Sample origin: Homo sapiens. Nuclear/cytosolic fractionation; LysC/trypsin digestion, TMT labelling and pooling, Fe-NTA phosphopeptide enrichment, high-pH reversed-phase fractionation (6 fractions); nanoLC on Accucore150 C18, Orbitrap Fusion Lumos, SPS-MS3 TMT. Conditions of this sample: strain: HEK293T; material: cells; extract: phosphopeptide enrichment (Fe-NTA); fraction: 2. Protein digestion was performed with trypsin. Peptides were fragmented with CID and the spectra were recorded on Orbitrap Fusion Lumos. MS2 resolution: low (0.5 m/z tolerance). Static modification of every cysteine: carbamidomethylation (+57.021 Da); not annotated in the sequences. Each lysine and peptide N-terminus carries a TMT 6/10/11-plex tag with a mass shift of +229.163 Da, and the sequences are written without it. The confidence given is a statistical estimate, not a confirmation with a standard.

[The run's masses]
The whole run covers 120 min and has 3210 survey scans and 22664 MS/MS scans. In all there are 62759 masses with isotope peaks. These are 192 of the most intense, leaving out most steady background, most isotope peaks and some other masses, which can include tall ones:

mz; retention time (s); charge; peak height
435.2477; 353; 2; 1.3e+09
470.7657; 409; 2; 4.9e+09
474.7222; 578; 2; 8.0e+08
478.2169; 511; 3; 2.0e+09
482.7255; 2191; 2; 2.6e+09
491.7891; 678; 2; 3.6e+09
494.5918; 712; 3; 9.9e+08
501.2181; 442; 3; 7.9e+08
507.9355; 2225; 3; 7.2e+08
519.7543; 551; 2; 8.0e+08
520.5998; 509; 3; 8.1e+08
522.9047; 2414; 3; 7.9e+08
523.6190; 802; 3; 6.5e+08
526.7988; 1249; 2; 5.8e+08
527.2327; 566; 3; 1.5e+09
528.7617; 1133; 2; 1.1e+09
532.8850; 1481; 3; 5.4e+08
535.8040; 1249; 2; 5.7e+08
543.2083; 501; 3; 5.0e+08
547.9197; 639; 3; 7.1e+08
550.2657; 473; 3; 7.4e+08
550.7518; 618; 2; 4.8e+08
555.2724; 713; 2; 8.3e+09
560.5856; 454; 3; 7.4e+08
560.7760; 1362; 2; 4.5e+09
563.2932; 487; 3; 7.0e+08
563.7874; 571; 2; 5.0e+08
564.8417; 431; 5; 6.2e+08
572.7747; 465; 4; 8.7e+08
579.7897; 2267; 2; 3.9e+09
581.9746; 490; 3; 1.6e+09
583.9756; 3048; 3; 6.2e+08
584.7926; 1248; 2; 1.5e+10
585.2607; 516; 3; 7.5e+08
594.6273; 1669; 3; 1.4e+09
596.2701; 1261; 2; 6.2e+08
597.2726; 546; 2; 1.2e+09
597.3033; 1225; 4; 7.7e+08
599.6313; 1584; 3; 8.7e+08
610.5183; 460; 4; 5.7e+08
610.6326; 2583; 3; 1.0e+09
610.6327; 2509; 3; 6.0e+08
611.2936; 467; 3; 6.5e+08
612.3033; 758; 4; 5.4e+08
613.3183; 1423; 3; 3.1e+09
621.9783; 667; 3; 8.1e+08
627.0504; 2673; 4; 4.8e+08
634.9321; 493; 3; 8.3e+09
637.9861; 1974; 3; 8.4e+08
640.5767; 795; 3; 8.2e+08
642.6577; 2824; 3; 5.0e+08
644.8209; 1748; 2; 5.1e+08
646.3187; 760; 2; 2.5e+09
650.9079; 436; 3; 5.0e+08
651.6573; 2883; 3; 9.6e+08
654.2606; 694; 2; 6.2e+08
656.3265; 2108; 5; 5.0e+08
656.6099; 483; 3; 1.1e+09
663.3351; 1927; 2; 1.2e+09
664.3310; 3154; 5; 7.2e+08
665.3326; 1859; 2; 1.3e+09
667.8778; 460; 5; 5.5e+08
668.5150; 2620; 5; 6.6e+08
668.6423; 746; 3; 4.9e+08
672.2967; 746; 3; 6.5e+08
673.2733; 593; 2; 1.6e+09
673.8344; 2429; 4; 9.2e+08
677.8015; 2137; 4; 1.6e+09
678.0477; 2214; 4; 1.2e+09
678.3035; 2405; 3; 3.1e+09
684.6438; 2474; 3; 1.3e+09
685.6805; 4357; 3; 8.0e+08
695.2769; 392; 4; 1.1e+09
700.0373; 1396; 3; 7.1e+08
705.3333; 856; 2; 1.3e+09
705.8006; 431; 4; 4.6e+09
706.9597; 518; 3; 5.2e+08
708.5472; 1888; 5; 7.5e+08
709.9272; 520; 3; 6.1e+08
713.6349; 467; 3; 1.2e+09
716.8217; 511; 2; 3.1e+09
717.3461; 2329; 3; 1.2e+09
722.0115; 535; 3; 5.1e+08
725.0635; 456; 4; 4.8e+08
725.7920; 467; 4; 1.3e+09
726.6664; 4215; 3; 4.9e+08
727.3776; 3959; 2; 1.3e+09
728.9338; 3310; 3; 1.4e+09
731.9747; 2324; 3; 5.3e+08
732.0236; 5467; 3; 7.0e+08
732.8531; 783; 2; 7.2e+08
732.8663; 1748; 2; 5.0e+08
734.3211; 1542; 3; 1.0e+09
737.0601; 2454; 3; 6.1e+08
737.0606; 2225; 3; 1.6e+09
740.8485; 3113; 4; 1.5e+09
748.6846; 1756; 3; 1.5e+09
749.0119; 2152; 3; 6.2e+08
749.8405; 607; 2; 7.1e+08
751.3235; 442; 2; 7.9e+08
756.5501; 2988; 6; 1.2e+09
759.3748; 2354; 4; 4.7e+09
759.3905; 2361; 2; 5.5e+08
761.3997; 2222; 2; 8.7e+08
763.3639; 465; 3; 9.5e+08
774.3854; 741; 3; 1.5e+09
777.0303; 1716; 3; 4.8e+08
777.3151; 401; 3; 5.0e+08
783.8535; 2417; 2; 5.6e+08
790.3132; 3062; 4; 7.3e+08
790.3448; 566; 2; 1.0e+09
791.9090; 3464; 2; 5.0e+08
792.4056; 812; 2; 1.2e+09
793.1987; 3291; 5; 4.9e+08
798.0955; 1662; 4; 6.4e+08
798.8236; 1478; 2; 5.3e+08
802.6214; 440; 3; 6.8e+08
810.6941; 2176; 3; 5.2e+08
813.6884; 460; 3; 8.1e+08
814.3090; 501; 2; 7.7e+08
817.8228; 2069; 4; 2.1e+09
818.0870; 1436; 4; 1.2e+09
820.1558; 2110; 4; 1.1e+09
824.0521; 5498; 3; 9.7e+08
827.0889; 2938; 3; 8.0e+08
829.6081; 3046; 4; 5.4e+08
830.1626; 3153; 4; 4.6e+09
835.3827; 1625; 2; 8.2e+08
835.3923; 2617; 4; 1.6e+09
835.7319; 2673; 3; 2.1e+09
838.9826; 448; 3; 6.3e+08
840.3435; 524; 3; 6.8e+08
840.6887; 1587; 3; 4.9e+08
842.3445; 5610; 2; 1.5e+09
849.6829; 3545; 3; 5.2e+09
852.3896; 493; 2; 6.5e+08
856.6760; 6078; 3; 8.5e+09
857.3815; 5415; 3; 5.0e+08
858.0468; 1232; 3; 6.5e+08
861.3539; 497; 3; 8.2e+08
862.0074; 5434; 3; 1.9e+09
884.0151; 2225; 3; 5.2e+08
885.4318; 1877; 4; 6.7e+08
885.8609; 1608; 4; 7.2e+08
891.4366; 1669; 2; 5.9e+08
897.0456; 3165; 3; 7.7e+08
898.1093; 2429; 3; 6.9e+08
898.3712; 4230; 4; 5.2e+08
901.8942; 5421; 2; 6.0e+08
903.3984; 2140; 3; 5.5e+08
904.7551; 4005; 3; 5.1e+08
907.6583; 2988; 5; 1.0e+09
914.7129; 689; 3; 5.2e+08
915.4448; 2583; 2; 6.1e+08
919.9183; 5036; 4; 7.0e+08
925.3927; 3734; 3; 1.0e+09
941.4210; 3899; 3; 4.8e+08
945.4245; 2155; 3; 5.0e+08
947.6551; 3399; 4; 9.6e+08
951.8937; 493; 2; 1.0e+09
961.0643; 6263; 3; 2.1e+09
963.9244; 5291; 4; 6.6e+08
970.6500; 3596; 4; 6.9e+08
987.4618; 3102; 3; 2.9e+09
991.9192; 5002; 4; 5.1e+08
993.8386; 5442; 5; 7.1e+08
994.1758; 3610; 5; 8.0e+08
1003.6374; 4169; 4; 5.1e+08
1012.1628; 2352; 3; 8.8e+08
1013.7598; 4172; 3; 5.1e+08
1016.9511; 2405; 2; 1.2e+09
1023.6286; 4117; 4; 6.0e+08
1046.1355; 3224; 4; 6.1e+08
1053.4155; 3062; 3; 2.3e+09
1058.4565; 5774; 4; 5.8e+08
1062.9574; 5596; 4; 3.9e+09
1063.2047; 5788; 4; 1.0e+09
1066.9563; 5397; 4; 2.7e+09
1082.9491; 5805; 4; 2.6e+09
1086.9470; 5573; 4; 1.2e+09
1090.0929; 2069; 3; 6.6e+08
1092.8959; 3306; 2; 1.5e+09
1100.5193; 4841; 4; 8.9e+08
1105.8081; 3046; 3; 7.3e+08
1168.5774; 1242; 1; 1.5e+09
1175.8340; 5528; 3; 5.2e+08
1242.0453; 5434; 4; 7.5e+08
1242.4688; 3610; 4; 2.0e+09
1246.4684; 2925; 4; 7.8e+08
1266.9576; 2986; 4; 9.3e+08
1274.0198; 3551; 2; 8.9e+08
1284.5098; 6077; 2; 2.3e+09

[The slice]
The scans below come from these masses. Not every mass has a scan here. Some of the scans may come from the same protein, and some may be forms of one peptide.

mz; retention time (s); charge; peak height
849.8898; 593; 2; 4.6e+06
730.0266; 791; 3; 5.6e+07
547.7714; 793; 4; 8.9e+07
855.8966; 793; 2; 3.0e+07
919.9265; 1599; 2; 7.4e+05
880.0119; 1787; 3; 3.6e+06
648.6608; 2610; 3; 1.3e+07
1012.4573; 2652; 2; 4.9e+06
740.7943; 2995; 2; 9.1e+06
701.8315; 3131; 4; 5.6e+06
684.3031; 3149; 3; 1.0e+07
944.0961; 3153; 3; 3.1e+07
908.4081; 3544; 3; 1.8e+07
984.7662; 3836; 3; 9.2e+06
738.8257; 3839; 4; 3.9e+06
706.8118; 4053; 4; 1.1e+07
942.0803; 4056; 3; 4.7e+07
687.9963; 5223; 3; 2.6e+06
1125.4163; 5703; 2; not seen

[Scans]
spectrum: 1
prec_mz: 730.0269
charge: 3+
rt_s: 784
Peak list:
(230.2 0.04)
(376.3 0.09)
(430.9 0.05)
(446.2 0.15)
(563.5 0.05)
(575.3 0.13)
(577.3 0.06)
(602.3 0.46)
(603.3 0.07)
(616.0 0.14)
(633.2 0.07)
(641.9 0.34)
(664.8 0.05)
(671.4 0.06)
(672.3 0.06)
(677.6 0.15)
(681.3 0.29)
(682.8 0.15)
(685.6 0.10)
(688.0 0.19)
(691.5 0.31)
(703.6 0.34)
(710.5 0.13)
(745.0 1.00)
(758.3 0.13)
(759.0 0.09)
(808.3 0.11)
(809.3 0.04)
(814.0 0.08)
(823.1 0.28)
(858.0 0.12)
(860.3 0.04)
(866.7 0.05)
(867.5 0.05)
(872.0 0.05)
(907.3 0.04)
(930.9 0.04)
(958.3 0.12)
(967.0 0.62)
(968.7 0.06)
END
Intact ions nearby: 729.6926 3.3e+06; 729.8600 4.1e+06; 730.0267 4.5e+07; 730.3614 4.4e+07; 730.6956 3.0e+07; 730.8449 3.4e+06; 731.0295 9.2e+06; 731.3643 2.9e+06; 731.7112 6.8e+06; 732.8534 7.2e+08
Interpreted peaks: y1 +K = 376.3 | y3 +PE = 602.3 | y9(2+) = 664.8 | y12(2+) +EER = 872.0 | b2 +TD = 446.2 | b3 +E = 575.3 | b5 +ER = 860.3 | b5(2+) = 430.9 | b8(2+) +PPV = 577.3 | b9(2+) +E = 641.9 | b10(2+) +H = 710.5 | y4-98 = 671.4 | y5-98 = 808.3 | y9-98(2+) = 616.0 | y11-98(2+) = 758.3 | y12-98(2+) = 823.1 | b11-98(2+) = 745.0 | b13-98(2+) = 858.0 | y3 13C = 603.3 | y5-98 13C = 809.3
Best hit: TDEERPPVEHS[Phospho]PEK
P(correct): 0.90
From: Transcription elongation factor A protein-like 1 (TCEAL1, Q15170)

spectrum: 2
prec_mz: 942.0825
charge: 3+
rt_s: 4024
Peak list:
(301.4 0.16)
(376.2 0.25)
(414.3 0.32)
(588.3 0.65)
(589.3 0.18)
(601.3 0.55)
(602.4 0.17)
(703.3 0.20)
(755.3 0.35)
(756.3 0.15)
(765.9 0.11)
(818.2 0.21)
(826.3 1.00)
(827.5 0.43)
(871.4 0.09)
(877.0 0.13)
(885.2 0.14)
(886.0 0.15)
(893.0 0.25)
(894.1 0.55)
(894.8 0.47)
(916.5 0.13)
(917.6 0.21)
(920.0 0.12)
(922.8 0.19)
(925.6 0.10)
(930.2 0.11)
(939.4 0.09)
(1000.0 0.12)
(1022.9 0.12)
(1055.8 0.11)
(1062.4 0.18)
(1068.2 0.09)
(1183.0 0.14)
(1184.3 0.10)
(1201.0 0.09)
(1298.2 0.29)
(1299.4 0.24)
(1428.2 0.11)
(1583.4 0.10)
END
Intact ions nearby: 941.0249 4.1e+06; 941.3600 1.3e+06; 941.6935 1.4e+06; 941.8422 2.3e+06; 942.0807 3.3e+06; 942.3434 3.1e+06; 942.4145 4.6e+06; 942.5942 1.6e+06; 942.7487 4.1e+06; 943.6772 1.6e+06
Interpreted peaks: y1 +K = 376.2 | y3 +PD = 588.3 | y4 +D = 703.3 | y5 +D = 818.2 | y7 +DE = 1062.4 | y11(2+) = 765.9 | y13(2+) +EE = 894.8 | y15(2+) +IP = 1000.0 | b2 +AI = 414.3 | b5 +PED = 755.3 | b6 +A = 826.3 | y13-18(2+) = 886.0 | b15(2+) or b7 = 939.4 | y3 13C = 589.3 | b5 13C = 756.3 | b6 13C = 827.5
Best hit: AIPEDAIPEES[Phospho]GDEDEDDPDK
P(correct): 0.99
From: Histone deacetylase 1 (HDAC1, Q13547)

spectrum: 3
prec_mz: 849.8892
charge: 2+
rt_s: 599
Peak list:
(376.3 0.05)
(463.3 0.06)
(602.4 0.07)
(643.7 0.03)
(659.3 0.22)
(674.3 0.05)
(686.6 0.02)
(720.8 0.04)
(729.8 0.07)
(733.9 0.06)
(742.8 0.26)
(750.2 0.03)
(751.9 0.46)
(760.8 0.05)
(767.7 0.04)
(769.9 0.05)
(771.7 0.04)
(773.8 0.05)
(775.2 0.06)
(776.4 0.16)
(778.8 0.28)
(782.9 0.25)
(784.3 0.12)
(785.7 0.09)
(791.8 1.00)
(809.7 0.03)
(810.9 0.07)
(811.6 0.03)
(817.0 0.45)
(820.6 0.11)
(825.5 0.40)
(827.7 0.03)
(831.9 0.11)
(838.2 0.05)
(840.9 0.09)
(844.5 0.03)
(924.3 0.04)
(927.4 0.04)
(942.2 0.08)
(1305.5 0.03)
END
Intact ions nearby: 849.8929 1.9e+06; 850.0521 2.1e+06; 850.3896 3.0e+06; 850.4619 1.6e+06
Interpreted peaks: y1 +K = 376.3 | y2 +S = 463.3 | y4 +PV = 659.3 | y6 +TS[Phospho] = 927.4 | b5-98 = 674.3 | b6-98 = 775.2 | b7-98 = 942.2 | b10-18 = 1305.5 | parent-18(2+) = 840.9
Best hit: NS[Phospho]SSSTS[Phospho]PVSK
P(correct): 0.25
Also possible: NSS[Phospho]SSTS[Phospho]PVSK, probability 0.25; NSSS[Phospho]STS[Phospho]PVSK, probability 0.15; NSSSS[Phospho]TS[Phospho]PVSK, probability 0.15
Too few site-determining ions to place the modification firmly.
From: Adenomatous polyposis coli protein (APC, P25054)

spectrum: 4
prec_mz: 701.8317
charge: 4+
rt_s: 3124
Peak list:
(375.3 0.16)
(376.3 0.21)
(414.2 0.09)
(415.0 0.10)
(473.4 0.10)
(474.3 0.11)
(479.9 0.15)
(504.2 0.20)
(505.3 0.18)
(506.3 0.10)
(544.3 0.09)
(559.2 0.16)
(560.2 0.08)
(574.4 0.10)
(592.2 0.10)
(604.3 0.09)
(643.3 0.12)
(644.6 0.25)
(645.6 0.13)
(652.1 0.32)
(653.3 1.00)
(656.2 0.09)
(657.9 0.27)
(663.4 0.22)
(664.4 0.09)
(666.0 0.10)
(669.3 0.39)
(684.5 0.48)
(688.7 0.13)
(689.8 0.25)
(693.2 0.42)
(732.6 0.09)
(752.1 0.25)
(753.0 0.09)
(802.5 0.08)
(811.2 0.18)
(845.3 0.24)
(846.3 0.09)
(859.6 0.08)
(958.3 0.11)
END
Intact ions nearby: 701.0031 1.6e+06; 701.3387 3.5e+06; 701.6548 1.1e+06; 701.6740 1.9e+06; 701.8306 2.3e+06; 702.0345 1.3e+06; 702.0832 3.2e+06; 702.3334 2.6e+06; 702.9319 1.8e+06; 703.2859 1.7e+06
Interpreted peaks: y1 +K = 376.3 | y3 +SE = 592.2 | y12(2+) = 802.5 | y13(2+) +N = 859.6 | b4 = 544.3 | b7 +TTV = 845.3 | b13(2+) = 752.1 | y3-18 = 574.4 | b12-18(2+) = 693.2 | b7 13C = 846.3
Best hit: AAGDTTVIENSDVS[Phospho]PETESSEK
P(correct): 0.30
Also possible: AAGDTTVIENSDVSPETES[Phospho]SEK, probability 0.30; AAGDTTVIENSDVSPET[Phospho]ESSEK, probability 0.15; AAGDTTVIENSDVSPETESS[Phospho]EK, probability 0.15
Too few site-determining ions to place the modification firmly.
From: Kinectin (KTN1, Q86UP2)

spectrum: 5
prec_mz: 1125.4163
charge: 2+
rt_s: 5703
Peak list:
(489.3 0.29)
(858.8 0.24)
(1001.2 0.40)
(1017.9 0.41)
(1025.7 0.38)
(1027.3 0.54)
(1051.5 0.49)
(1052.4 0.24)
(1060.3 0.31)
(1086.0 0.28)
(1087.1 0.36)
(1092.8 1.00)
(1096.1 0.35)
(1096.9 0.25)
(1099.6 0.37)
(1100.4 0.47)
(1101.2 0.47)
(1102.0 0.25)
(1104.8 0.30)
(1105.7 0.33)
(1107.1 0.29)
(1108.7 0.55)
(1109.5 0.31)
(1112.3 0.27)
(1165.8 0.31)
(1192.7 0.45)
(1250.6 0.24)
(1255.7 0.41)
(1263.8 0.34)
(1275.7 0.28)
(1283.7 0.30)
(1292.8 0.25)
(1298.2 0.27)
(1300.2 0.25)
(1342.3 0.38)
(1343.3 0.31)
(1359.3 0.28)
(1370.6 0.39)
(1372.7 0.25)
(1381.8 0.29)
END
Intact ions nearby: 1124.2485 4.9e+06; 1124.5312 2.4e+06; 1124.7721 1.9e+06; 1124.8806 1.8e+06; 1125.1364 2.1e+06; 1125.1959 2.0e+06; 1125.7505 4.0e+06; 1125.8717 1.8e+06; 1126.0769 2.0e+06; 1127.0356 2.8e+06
Interpreted peaks: -
Best hit: not identified

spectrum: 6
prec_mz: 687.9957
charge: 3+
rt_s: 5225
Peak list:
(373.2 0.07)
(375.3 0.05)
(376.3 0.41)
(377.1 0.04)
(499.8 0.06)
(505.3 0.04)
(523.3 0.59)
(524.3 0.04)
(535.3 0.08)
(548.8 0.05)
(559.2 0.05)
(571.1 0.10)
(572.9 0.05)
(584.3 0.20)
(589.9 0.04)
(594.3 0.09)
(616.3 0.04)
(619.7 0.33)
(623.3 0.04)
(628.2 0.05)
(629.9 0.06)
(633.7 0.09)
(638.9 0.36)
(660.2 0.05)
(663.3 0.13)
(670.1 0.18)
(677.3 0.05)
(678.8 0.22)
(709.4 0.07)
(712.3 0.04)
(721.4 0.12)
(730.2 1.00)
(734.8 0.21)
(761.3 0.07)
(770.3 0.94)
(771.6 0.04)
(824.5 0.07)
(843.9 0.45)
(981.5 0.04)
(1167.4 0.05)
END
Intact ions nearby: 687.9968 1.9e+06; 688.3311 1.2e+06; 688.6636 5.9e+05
Interpreted peaks: y1 +K = 376.3 | y2 +F = 523.3 | y3 +A = 594.3 | y4 +D = 709.4 | y5 +D = 824.5 | y10(2+) = 663.3 | b6 = 981.5 | b7(2+) +D = 548.8 | b8 +A = 1167.4 | b8(2+) = 584.3 | b9(2+) +A = 619.7 | b10(2+) +D = 677.3 | b11(2+) +D = 734.8 | b12(2+) +A = 770.3 | b13(2+) +F = 843.9 | y2-18 = 505.3 | b7-98(2+) = 499.8 | b8-98(2+) = 535.3 | b9-98(2+) = 571.1 | b10-98(2+) = 628.2 | b12-98(2+) = 721.4 | b12-18(2+) = 761.3 | y1 13C = 377.1 | y2 13C = 524.3
Best hit: DLLS[Phospho]NEDAADDAFK
P(correct): 0.99
From: Sodium-dependent neutral amino acid transporter B(0)AT2 (SLC6A15, Q9H2J7)

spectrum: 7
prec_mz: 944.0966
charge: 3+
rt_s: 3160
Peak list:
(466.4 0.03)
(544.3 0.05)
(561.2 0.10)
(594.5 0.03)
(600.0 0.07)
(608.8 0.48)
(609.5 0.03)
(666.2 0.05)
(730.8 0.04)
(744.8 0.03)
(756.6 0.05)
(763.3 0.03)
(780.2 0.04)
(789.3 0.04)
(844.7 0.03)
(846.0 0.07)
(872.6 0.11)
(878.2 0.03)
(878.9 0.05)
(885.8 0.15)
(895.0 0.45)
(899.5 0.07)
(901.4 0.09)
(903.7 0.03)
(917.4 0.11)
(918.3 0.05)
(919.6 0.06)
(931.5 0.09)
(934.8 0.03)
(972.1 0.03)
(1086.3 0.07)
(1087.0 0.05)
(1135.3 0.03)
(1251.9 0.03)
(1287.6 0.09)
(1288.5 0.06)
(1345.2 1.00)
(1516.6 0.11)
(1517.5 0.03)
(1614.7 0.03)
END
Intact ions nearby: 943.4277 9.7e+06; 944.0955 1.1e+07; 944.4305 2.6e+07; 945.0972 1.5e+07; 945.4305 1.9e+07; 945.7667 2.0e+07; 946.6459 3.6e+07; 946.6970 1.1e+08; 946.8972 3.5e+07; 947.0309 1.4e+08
Interpreted peaks: y6 = 931.5 | y6(2+) = 466.4 | y8(2+) +ER = 608.8 | y9(2+) +D = 666.2 | y10(2+) +E = 730.8 | y11(2+) +V = 780.2 | y12(2+) +E = 844.7 | b3 +DTD = 561.2 | b5 +VE = 789.3 | b12 = 1614.7 | b13(2+) +E = 872.6 | b12-98 = 1516.6 | b14-98(2+) = 901.4 | b12-98 13C = 1517.5
Best hit: DTDVEEGS[Phospho]EVEDERPAWNSK
P(correct): 0.99
From: Sodium-dependent neutral amino acid transporter B(0)AT2 (SLC6A15, Q9H2J7)

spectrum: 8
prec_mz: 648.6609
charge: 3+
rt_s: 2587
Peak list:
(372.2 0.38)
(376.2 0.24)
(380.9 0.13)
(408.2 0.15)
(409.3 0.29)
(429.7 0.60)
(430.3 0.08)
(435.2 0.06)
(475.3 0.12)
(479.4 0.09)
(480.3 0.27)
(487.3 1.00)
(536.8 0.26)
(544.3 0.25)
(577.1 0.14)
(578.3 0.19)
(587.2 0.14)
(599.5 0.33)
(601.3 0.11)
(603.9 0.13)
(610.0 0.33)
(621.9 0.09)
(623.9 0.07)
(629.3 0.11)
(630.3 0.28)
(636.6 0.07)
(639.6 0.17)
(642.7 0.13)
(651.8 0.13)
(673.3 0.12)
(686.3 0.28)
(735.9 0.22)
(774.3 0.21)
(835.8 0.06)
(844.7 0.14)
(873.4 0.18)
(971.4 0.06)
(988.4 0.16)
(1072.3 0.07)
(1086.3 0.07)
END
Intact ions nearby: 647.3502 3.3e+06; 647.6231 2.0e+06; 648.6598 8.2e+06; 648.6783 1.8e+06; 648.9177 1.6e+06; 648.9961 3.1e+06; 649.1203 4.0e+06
Interpreted peaks: y1 +K = 376.2 | y2 +V = 475.3 | y6 = 971.4 | y7 +D = 1086.3 | y8(2+) +D = 601.3 | b4(2+) = 372.2 | b5(2+) +D = 429.7 | b7 +DV = 1072.3 | b7(2+) = 536.8 | b8(2+) +T = 587.2 | b9(2+) +E = 651.8 | y4-98 = 673.3 | y9-98(2+) = 610.0 | b8-18(2+) = 578.3 | b10-98(2+) = 686.3 | a2 or b6(2+) = 487.3
Best hit: RELDDDVTES[Phospho]VK
P(correct): 0.98
From: Sodium-dependent neutral amino acid transporter B(0)AT2 (SLC6A15, Q9H2J7)

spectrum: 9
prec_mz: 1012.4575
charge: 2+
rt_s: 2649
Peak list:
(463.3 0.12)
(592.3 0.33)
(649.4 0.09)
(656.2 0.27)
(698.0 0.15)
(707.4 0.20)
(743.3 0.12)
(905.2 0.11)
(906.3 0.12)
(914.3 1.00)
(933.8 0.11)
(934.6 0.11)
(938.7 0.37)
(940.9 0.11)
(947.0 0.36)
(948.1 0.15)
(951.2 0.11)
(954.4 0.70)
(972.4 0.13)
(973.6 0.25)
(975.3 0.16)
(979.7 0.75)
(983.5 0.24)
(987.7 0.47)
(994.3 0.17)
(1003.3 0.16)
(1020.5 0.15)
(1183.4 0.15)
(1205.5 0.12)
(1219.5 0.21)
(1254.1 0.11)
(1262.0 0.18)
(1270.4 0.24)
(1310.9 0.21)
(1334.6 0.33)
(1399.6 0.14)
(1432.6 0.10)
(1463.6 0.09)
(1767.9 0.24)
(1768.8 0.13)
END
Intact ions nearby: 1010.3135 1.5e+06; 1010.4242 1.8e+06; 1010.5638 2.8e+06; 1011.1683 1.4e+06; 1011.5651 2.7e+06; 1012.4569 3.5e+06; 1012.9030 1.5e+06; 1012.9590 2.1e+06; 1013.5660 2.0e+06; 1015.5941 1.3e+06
Interpreted peaks: y2 +SK = 463.3 | y3 +E = 592.3 | y4 +D = 707.4 | b4 = 656.2 | b5 +S = 743.3 | b6 +Y = 906.3 | b10 = 1432.6 | y7-98 = 1020.5 | y8-98 = 1183.4 | y9-98 = 1270.4 | y10-98 = 1399.6 | b7-98 = 975.3 | b9-98 = 1219.5 | b10-98 = 1334.6 | b11-98 = 1463.6 | parent-18(2+) = 1003.3
Best hit: PSIESYS[Phospho]EDDESK
P(correct): 0.99
From: Adenomatous polyposis coli protein (APC, P25054)

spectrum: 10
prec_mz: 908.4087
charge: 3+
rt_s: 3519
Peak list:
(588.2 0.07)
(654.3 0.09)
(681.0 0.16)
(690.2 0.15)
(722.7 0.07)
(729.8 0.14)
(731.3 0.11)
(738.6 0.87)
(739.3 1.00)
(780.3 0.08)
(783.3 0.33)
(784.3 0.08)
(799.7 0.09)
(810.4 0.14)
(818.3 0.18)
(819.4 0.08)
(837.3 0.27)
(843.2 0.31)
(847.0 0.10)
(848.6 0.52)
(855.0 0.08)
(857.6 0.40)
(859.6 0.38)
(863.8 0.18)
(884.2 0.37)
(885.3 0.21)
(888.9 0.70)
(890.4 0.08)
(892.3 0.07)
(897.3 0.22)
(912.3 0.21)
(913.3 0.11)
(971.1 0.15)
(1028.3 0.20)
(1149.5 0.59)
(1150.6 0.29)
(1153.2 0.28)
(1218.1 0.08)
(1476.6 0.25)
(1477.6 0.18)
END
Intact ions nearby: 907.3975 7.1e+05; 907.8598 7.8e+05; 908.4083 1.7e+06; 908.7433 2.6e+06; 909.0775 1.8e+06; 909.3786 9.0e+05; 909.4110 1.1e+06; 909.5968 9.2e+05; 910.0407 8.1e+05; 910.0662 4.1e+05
Interpreted peaks: y6 = 731.3 | y7 +S = 818.3 | y9 +PL = 1028.3 | y12(2+) +PSS[Phospho] = 690.2 | y13 +P = 1476.6 | y13(2+) = 739.3 | y15(2+) +GT[Phospho] = 857.6 | y17(2+) +EP = 971.1 | b5 = 654.3 | b6 +E = 783.3 | b7 +E = 912.3 | b14(2+) = 848.6 | y13-18(2+) = 729.8 | y14-98(2+) = 780.3 | b10-98 = 1149.5 | b14-98(2+) = 799.7 | b15(2+) or y16-18(2+) = 897.3 | b6 13C = 784.3 | y7 13C = 819.4 | b7 13C = 913.3 | b10-98 13C = 1150.6 | y13 13C = 1477.6
Best hit: APAGQEEPGT[Phospho]PPSS[Phospho]PLSAEQLDR
P(correct): 0.60
Also possible: APAGQEEPGTPPS[Phospho]S[Phospho]PLSAEQLDR, probability 0.20; APAGQEEPGT[Phospho]PPS[Phospho]SPLSAEQLDR, probability 0.10
Too few site-determining ions to place the modification firmly.
From: Uracil-DNA glycosylase (UNG, P13051)

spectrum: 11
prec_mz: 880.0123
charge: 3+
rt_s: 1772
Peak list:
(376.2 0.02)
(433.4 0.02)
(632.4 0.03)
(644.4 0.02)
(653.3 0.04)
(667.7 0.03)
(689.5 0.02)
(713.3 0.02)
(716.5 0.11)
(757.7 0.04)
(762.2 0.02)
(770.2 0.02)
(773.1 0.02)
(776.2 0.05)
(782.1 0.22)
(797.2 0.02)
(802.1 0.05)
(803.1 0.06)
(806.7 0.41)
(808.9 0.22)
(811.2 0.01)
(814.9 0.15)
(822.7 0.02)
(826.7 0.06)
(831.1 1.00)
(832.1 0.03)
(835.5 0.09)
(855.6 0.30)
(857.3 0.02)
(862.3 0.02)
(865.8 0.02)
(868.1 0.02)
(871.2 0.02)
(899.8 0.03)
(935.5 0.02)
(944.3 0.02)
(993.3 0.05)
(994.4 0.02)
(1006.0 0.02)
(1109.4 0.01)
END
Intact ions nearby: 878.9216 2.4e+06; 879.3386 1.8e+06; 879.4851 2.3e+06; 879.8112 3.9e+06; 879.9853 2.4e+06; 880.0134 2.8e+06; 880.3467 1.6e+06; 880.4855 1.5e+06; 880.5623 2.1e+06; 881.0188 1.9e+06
Interpreted peaks: y2 +GK = 433.4 | y4 +GY = 653.3 | y12(2+) = 802.1 | b8(2+) = 632.4 | b11(2+) +S[Phospho]VS = 808.9 | b14(2+) +SS[Phospho]D = 993.3 | b10-98(2+) = 716.5
Best hit: RS[Phospho]SNDS[Phospho]LNS[Phospho]VSSS[Phospho]DGYGK
P(correct): 0.15
Also possible: RS[Phospho]S[Phospho]NDSLNS[Phospho]VSSS[Phospho]DGYGK, probability 0.10; RS[Phospho]SNDS[Phospho]LNS[Phospho]VSS[Phospho]SDGYGK, probability 0.10; RSS[Phospho]NDS[Phospho]LNS[Phospho]VSSS[Phospho]DGYGK, probability 0.10
Too few site-determining ions to place the modification firmly.
From: Adenomatous polyposis coli protein (APC, P25054), if the peptide is right

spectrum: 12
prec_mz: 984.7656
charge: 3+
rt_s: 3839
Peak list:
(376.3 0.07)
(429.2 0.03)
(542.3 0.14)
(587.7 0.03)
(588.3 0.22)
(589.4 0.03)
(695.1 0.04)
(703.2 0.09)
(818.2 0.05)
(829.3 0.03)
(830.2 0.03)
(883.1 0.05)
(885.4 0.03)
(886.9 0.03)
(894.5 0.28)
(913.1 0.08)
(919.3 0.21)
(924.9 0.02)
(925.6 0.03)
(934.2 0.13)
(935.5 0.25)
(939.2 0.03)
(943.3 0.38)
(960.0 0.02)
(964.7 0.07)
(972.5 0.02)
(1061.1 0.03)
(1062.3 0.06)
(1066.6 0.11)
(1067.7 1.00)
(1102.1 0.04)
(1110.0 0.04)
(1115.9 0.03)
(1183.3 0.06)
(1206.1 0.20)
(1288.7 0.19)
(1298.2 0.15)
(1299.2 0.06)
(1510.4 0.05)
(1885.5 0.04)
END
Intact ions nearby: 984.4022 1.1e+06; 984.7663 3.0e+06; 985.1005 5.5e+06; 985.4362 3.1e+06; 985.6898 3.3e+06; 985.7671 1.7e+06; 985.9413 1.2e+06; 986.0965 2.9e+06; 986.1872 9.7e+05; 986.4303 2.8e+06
Relative to scan 2, the neutral mass is about 128.05 Da heavier. The peaks in common include scan 2's y1, y3, y4, y5 and y7. Moved by the same mass: that scan's b2 to 542.3 (b3 here), b5 to 883.1 (b6 here).
Interpreted peaks: y1 +K = 376.3 | y3 +PD = 588.3 | y4 +D = 703.2 | y5 +D = 818.2 | y7 +DE = 1062.3 | y14 = 1885.5 | y14(2+) = 943.3 | y19(2+) = 1206.1 | y21(2+) +AI = 1298.2 | b2 +QA = 429.2 | b3 +I = 542.3 | b6 +PED = 883.1 | y14-18(2+) = 934.2 | y14-98(2+) or y13(2+) = 894.5 | b17(2+) or b8 = 1067.7 | b21(2+) or y21-18(2+) = 1288.7 | y3 13C = 589.4
Best hit: QAIPEDAIPEES[Phospho]GDEDEDDPDK
P(correct): 0.99
From: Histone deacetylase 1 (HDAC1, Q13547)

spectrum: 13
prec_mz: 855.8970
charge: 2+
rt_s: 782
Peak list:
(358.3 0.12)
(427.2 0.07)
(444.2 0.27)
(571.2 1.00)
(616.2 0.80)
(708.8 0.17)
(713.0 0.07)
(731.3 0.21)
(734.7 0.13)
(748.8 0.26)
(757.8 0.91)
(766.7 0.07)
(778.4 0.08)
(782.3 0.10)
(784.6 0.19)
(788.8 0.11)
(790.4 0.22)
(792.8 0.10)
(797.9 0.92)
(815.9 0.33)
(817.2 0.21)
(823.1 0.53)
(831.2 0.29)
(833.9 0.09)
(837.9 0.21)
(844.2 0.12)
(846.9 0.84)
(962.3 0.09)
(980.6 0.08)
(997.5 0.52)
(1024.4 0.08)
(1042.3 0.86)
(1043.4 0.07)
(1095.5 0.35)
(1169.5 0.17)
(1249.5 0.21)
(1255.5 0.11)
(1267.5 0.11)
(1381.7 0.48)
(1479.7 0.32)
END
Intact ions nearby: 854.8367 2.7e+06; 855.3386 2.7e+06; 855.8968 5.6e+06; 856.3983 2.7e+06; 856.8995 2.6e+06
Interpreted peaks: y4 = 444.2 | y6 +TA = 616.2 | y7 +D = 731.3 | b1 +Q = 358.3 | b7 = 980.6 | b8 +D = 1095.5 | b10 +TA = 1267.5 | b12 +PN[Deamidated] = 1479.7 | y10-98 = 1024.4 | y13-98 = 1255.5 | b4-18 = 571.2 | b8-98 = 997.5 | b10-98 = 1169.5 | b12-98 = 1381.7 | y12-17 or b10-18 = 1249.5 | parent-18(2+) = 846.9
Best hit: QSGSPT[Phospho]LDTAPN[Deamidated]GR
P(correct): 0.55
From: Sodium-dependent neutral amino acid transporter B(0)AT2 (SLC6A15, Q9H2J7), if the peptide is right

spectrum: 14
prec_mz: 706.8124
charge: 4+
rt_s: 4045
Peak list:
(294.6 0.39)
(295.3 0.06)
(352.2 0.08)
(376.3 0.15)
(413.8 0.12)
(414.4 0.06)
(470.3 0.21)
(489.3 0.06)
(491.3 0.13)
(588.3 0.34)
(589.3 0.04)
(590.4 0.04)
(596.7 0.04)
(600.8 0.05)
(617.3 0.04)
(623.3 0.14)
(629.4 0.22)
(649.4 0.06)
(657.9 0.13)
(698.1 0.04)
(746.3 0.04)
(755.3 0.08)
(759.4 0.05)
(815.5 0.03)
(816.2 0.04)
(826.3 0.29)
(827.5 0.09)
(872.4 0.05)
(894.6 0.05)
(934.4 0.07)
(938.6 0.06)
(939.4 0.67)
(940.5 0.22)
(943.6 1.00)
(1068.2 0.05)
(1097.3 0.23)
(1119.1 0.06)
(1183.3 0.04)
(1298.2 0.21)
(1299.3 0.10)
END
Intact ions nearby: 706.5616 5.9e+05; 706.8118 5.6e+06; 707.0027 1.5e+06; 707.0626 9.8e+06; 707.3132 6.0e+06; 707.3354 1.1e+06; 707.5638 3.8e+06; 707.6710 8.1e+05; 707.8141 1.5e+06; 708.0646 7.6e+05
Same neutral mass as scan 2, at another charge and at about the same time. Recurring here: scan 2's b2, b5, b6, y1 and y3.
Interpreted peaks: y1 +K = 376.3 | y2 +D = 491.3 | y3 +P = 588.3 | y3(2+) = 294.6 | y4(2+) +D = 352.2 | y14(2+) = 943.6 | b2 +AI = 414.4 | b5 +PED = 755.3 | b6 +A = 826.3 | b6(2+) = 413.8 | b7(2+) +I = 470.3 | y14-18(2+) = 934.4 | b7 or b15(2+) = 939.4 | y3 13C = 589.3 | b6 13C = 827.5
Best hit: AIPEDAIPEES[Phospho]GDEDEDDPDK
P(correct): 0.99
From: Histone deacetylase 1 (HDAC1, Q13547)

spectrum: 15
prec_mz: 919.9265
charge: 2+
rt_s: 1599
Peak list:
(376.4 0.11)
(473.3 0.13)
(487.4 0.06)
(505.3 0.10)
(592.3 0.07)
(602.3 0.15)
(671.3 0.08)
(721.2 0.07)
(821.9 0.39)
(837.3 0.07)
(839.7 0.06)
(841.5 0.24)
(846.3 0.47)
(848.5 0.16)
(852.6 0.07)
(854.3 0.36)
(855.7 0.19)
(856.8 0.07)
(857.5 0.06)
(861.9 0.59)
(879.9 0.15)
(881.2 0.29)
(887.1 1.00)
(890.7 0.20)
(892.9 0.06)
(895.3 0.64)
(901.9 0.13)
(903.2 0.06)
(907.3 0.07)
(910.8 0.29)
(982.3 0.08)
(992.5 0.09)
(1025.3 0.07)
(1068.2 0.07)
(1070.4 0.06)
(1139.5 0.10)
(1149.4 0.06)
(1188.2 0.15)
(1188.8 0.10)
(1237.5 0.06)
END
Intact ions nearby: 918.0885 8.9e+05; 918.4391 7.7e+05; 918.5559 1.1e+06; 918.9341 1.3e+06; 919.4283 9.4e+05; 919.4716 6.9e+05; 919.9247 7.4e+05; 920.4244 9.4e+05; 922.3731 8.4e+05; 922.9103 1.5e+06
Interpreted peaks: y1 +K = 376.4 | y2 +E = 505.3 | y3 +S = 592.3 | y4 +E = 721.2 | y7 +YSV = 1070.4 | y8 +S[Phospho] = 1237.5 | b3 +EQD = 602.3 | y8-98 = 1139.5 | b4-98 = 671.3 | b8-98 = 1149.4 | parent-18(2+) = 910.8
Best hit: EQDS[Phospho]YSVESEK
P(correct): 0.75
Also possible: EQDSYS[Phospho]VESEK, probability 0.25
Too few site-determining ions to place the modification firmly.
From: Histone acetyltransferase KAT6A (KAT6A, Q92794)

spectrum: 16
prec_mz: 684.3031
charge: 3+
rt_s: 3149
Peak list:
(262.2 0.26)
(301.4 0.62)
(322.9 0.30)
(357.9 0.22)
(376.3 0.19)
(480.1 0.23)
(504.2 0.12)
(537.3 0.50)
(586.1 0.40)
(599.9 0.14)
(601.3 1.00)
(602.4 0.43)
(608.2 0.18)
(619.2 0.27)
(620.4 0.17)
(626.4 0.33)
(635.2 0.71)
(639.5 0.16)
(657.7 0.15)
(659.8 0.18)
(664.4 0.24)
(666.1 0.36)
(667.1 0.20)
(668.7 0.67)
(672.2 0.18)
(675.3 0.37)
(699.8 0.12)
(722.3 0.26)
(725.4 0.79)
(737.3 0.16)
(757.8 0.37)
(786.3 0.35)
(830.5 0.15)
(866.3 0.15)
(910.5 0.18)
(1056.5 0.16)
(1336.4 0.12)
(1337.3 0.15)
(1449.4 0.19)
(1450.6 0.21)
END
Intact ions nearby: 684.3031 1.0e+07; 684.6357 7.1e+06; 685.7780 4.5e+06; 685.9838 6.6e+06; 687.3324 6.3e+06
Interpreted peaks: y4 = 480.1 | y5 +G = 537.3 | y6 +A = 608.2 | y7 +E = 737.3 | y8 +E = 866.3 | y12(2+) = 675.3 | b1 +A = 301.4 | b7 = 1056.5 | b9(2+) +EE = 657.7 | b10(2+) +E = 722.3 | b11(2+) +A = 757.8 | b12(2+) +G = 786.3 | b14(2+) or b6-17 = 910.5
Best hit: AFSS[Phospho]PQEEEEAGFTGR
P(correct): 0.80
Also possible: AFS[Phospho]SPQEEEEAGFTGR, probability 0.20
Too few site-determining ions to place the modification firmly.
From: Elongin-A (ELOA, Q14241)

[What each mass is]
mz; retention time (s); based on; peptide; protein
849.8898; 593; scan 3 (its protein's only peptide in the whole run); NS[Phospho]SSSTS[Phospho]PVSK (site uncertain); APC (rests on one peptide)
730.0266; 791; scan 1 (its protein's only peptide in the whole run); TDEERPPVEHS[Phospho]PEK; TCEAL1 (rests on one peptide)
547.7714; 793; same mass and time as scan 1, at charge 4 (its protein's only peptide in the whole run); TDEERPPVEHS[Phospho]PEK; TCEAL1 (rests on one peptide)
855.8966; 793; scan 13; QSGSPT[Phospho]LDTAPN[Deamidated]GR (uncertain); SLC6A15, if the peptide is right
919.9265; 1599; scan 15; EQDS[Phospho]YSVESEK (site uncertain); KAT6A
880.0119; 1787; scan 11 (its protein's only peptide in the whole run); RS[Phospho]SNDS[Phospho]LNS[Phospho]VSSS[Phospho]DGYGK (only a guess); APC, if the peptide is right (rests on one peptide)
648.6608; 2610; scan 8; RELDDDVTES[Phospho]VK; SLC6A15
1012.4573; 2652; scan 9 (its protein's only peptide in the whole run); PSIESYS[Phospho]EDDESK; APC (rests on one peptide)
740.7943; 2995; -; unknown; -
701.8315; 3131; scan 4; AAGDTTVIENSDVS[Phospho]PETESSEK (site uncertain); KTN1
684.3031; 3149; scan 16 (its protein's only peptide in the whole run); AFSS[Phospho]PQEEEEAGFTGR (site uncertain); ELOA (rests on one peptide)
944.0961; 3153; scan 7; DTDVEEGS[Phospho]EVEDERPAWNSK; SLC6A15
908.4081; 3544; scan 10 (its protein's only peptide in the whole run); APAGQEEPGT[Phospho]PPSS[Phospho]PLSAEQLDR (site uncertain); UNG (rests on one peptide)
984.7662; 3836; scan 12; QAIPEDAIPEES[Phospho]GDEDEDDPDK; HDAC1
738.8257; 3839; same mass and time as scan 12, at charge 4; QAIPEDAIPEES[Phospho]GDEDEDDPDK; HDAC1
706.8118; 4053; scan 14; AIPEDAIPEES[Phospho]GDEDEDDPDK; HDAC1
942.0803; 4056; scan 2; AIPEDAIPEES[Phospho]GDEDEDDPDK; HDAC1
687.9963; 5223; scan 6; DLLS[Phospho]NEDAADDAFK; SLC6A15
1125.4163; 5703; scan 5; unknown; -

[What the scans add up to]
- Scans 2, 12 and 14: 2 peptides of Histone deacetylase 1 (HDAC1, Q13547). These scans cover residues 382-403 of its 482 residues.
- Scans 3 and 9: 2 peptides of Adenomatous polyposis coli protein (APC, P25054). These scans cover residues 981-993 and 2238-2248 of its 2843 residues. Scan 11 may belong here too.
- Scans 6, 7 and 8: 3 peptides of Sodium-dependent neutral amino acid transporter B(0)AT2 (SLC6A15, Q9H2J7). These scans cover residues 10-35 and 48-67 of its 730 residues. Scan 13 may belong here too.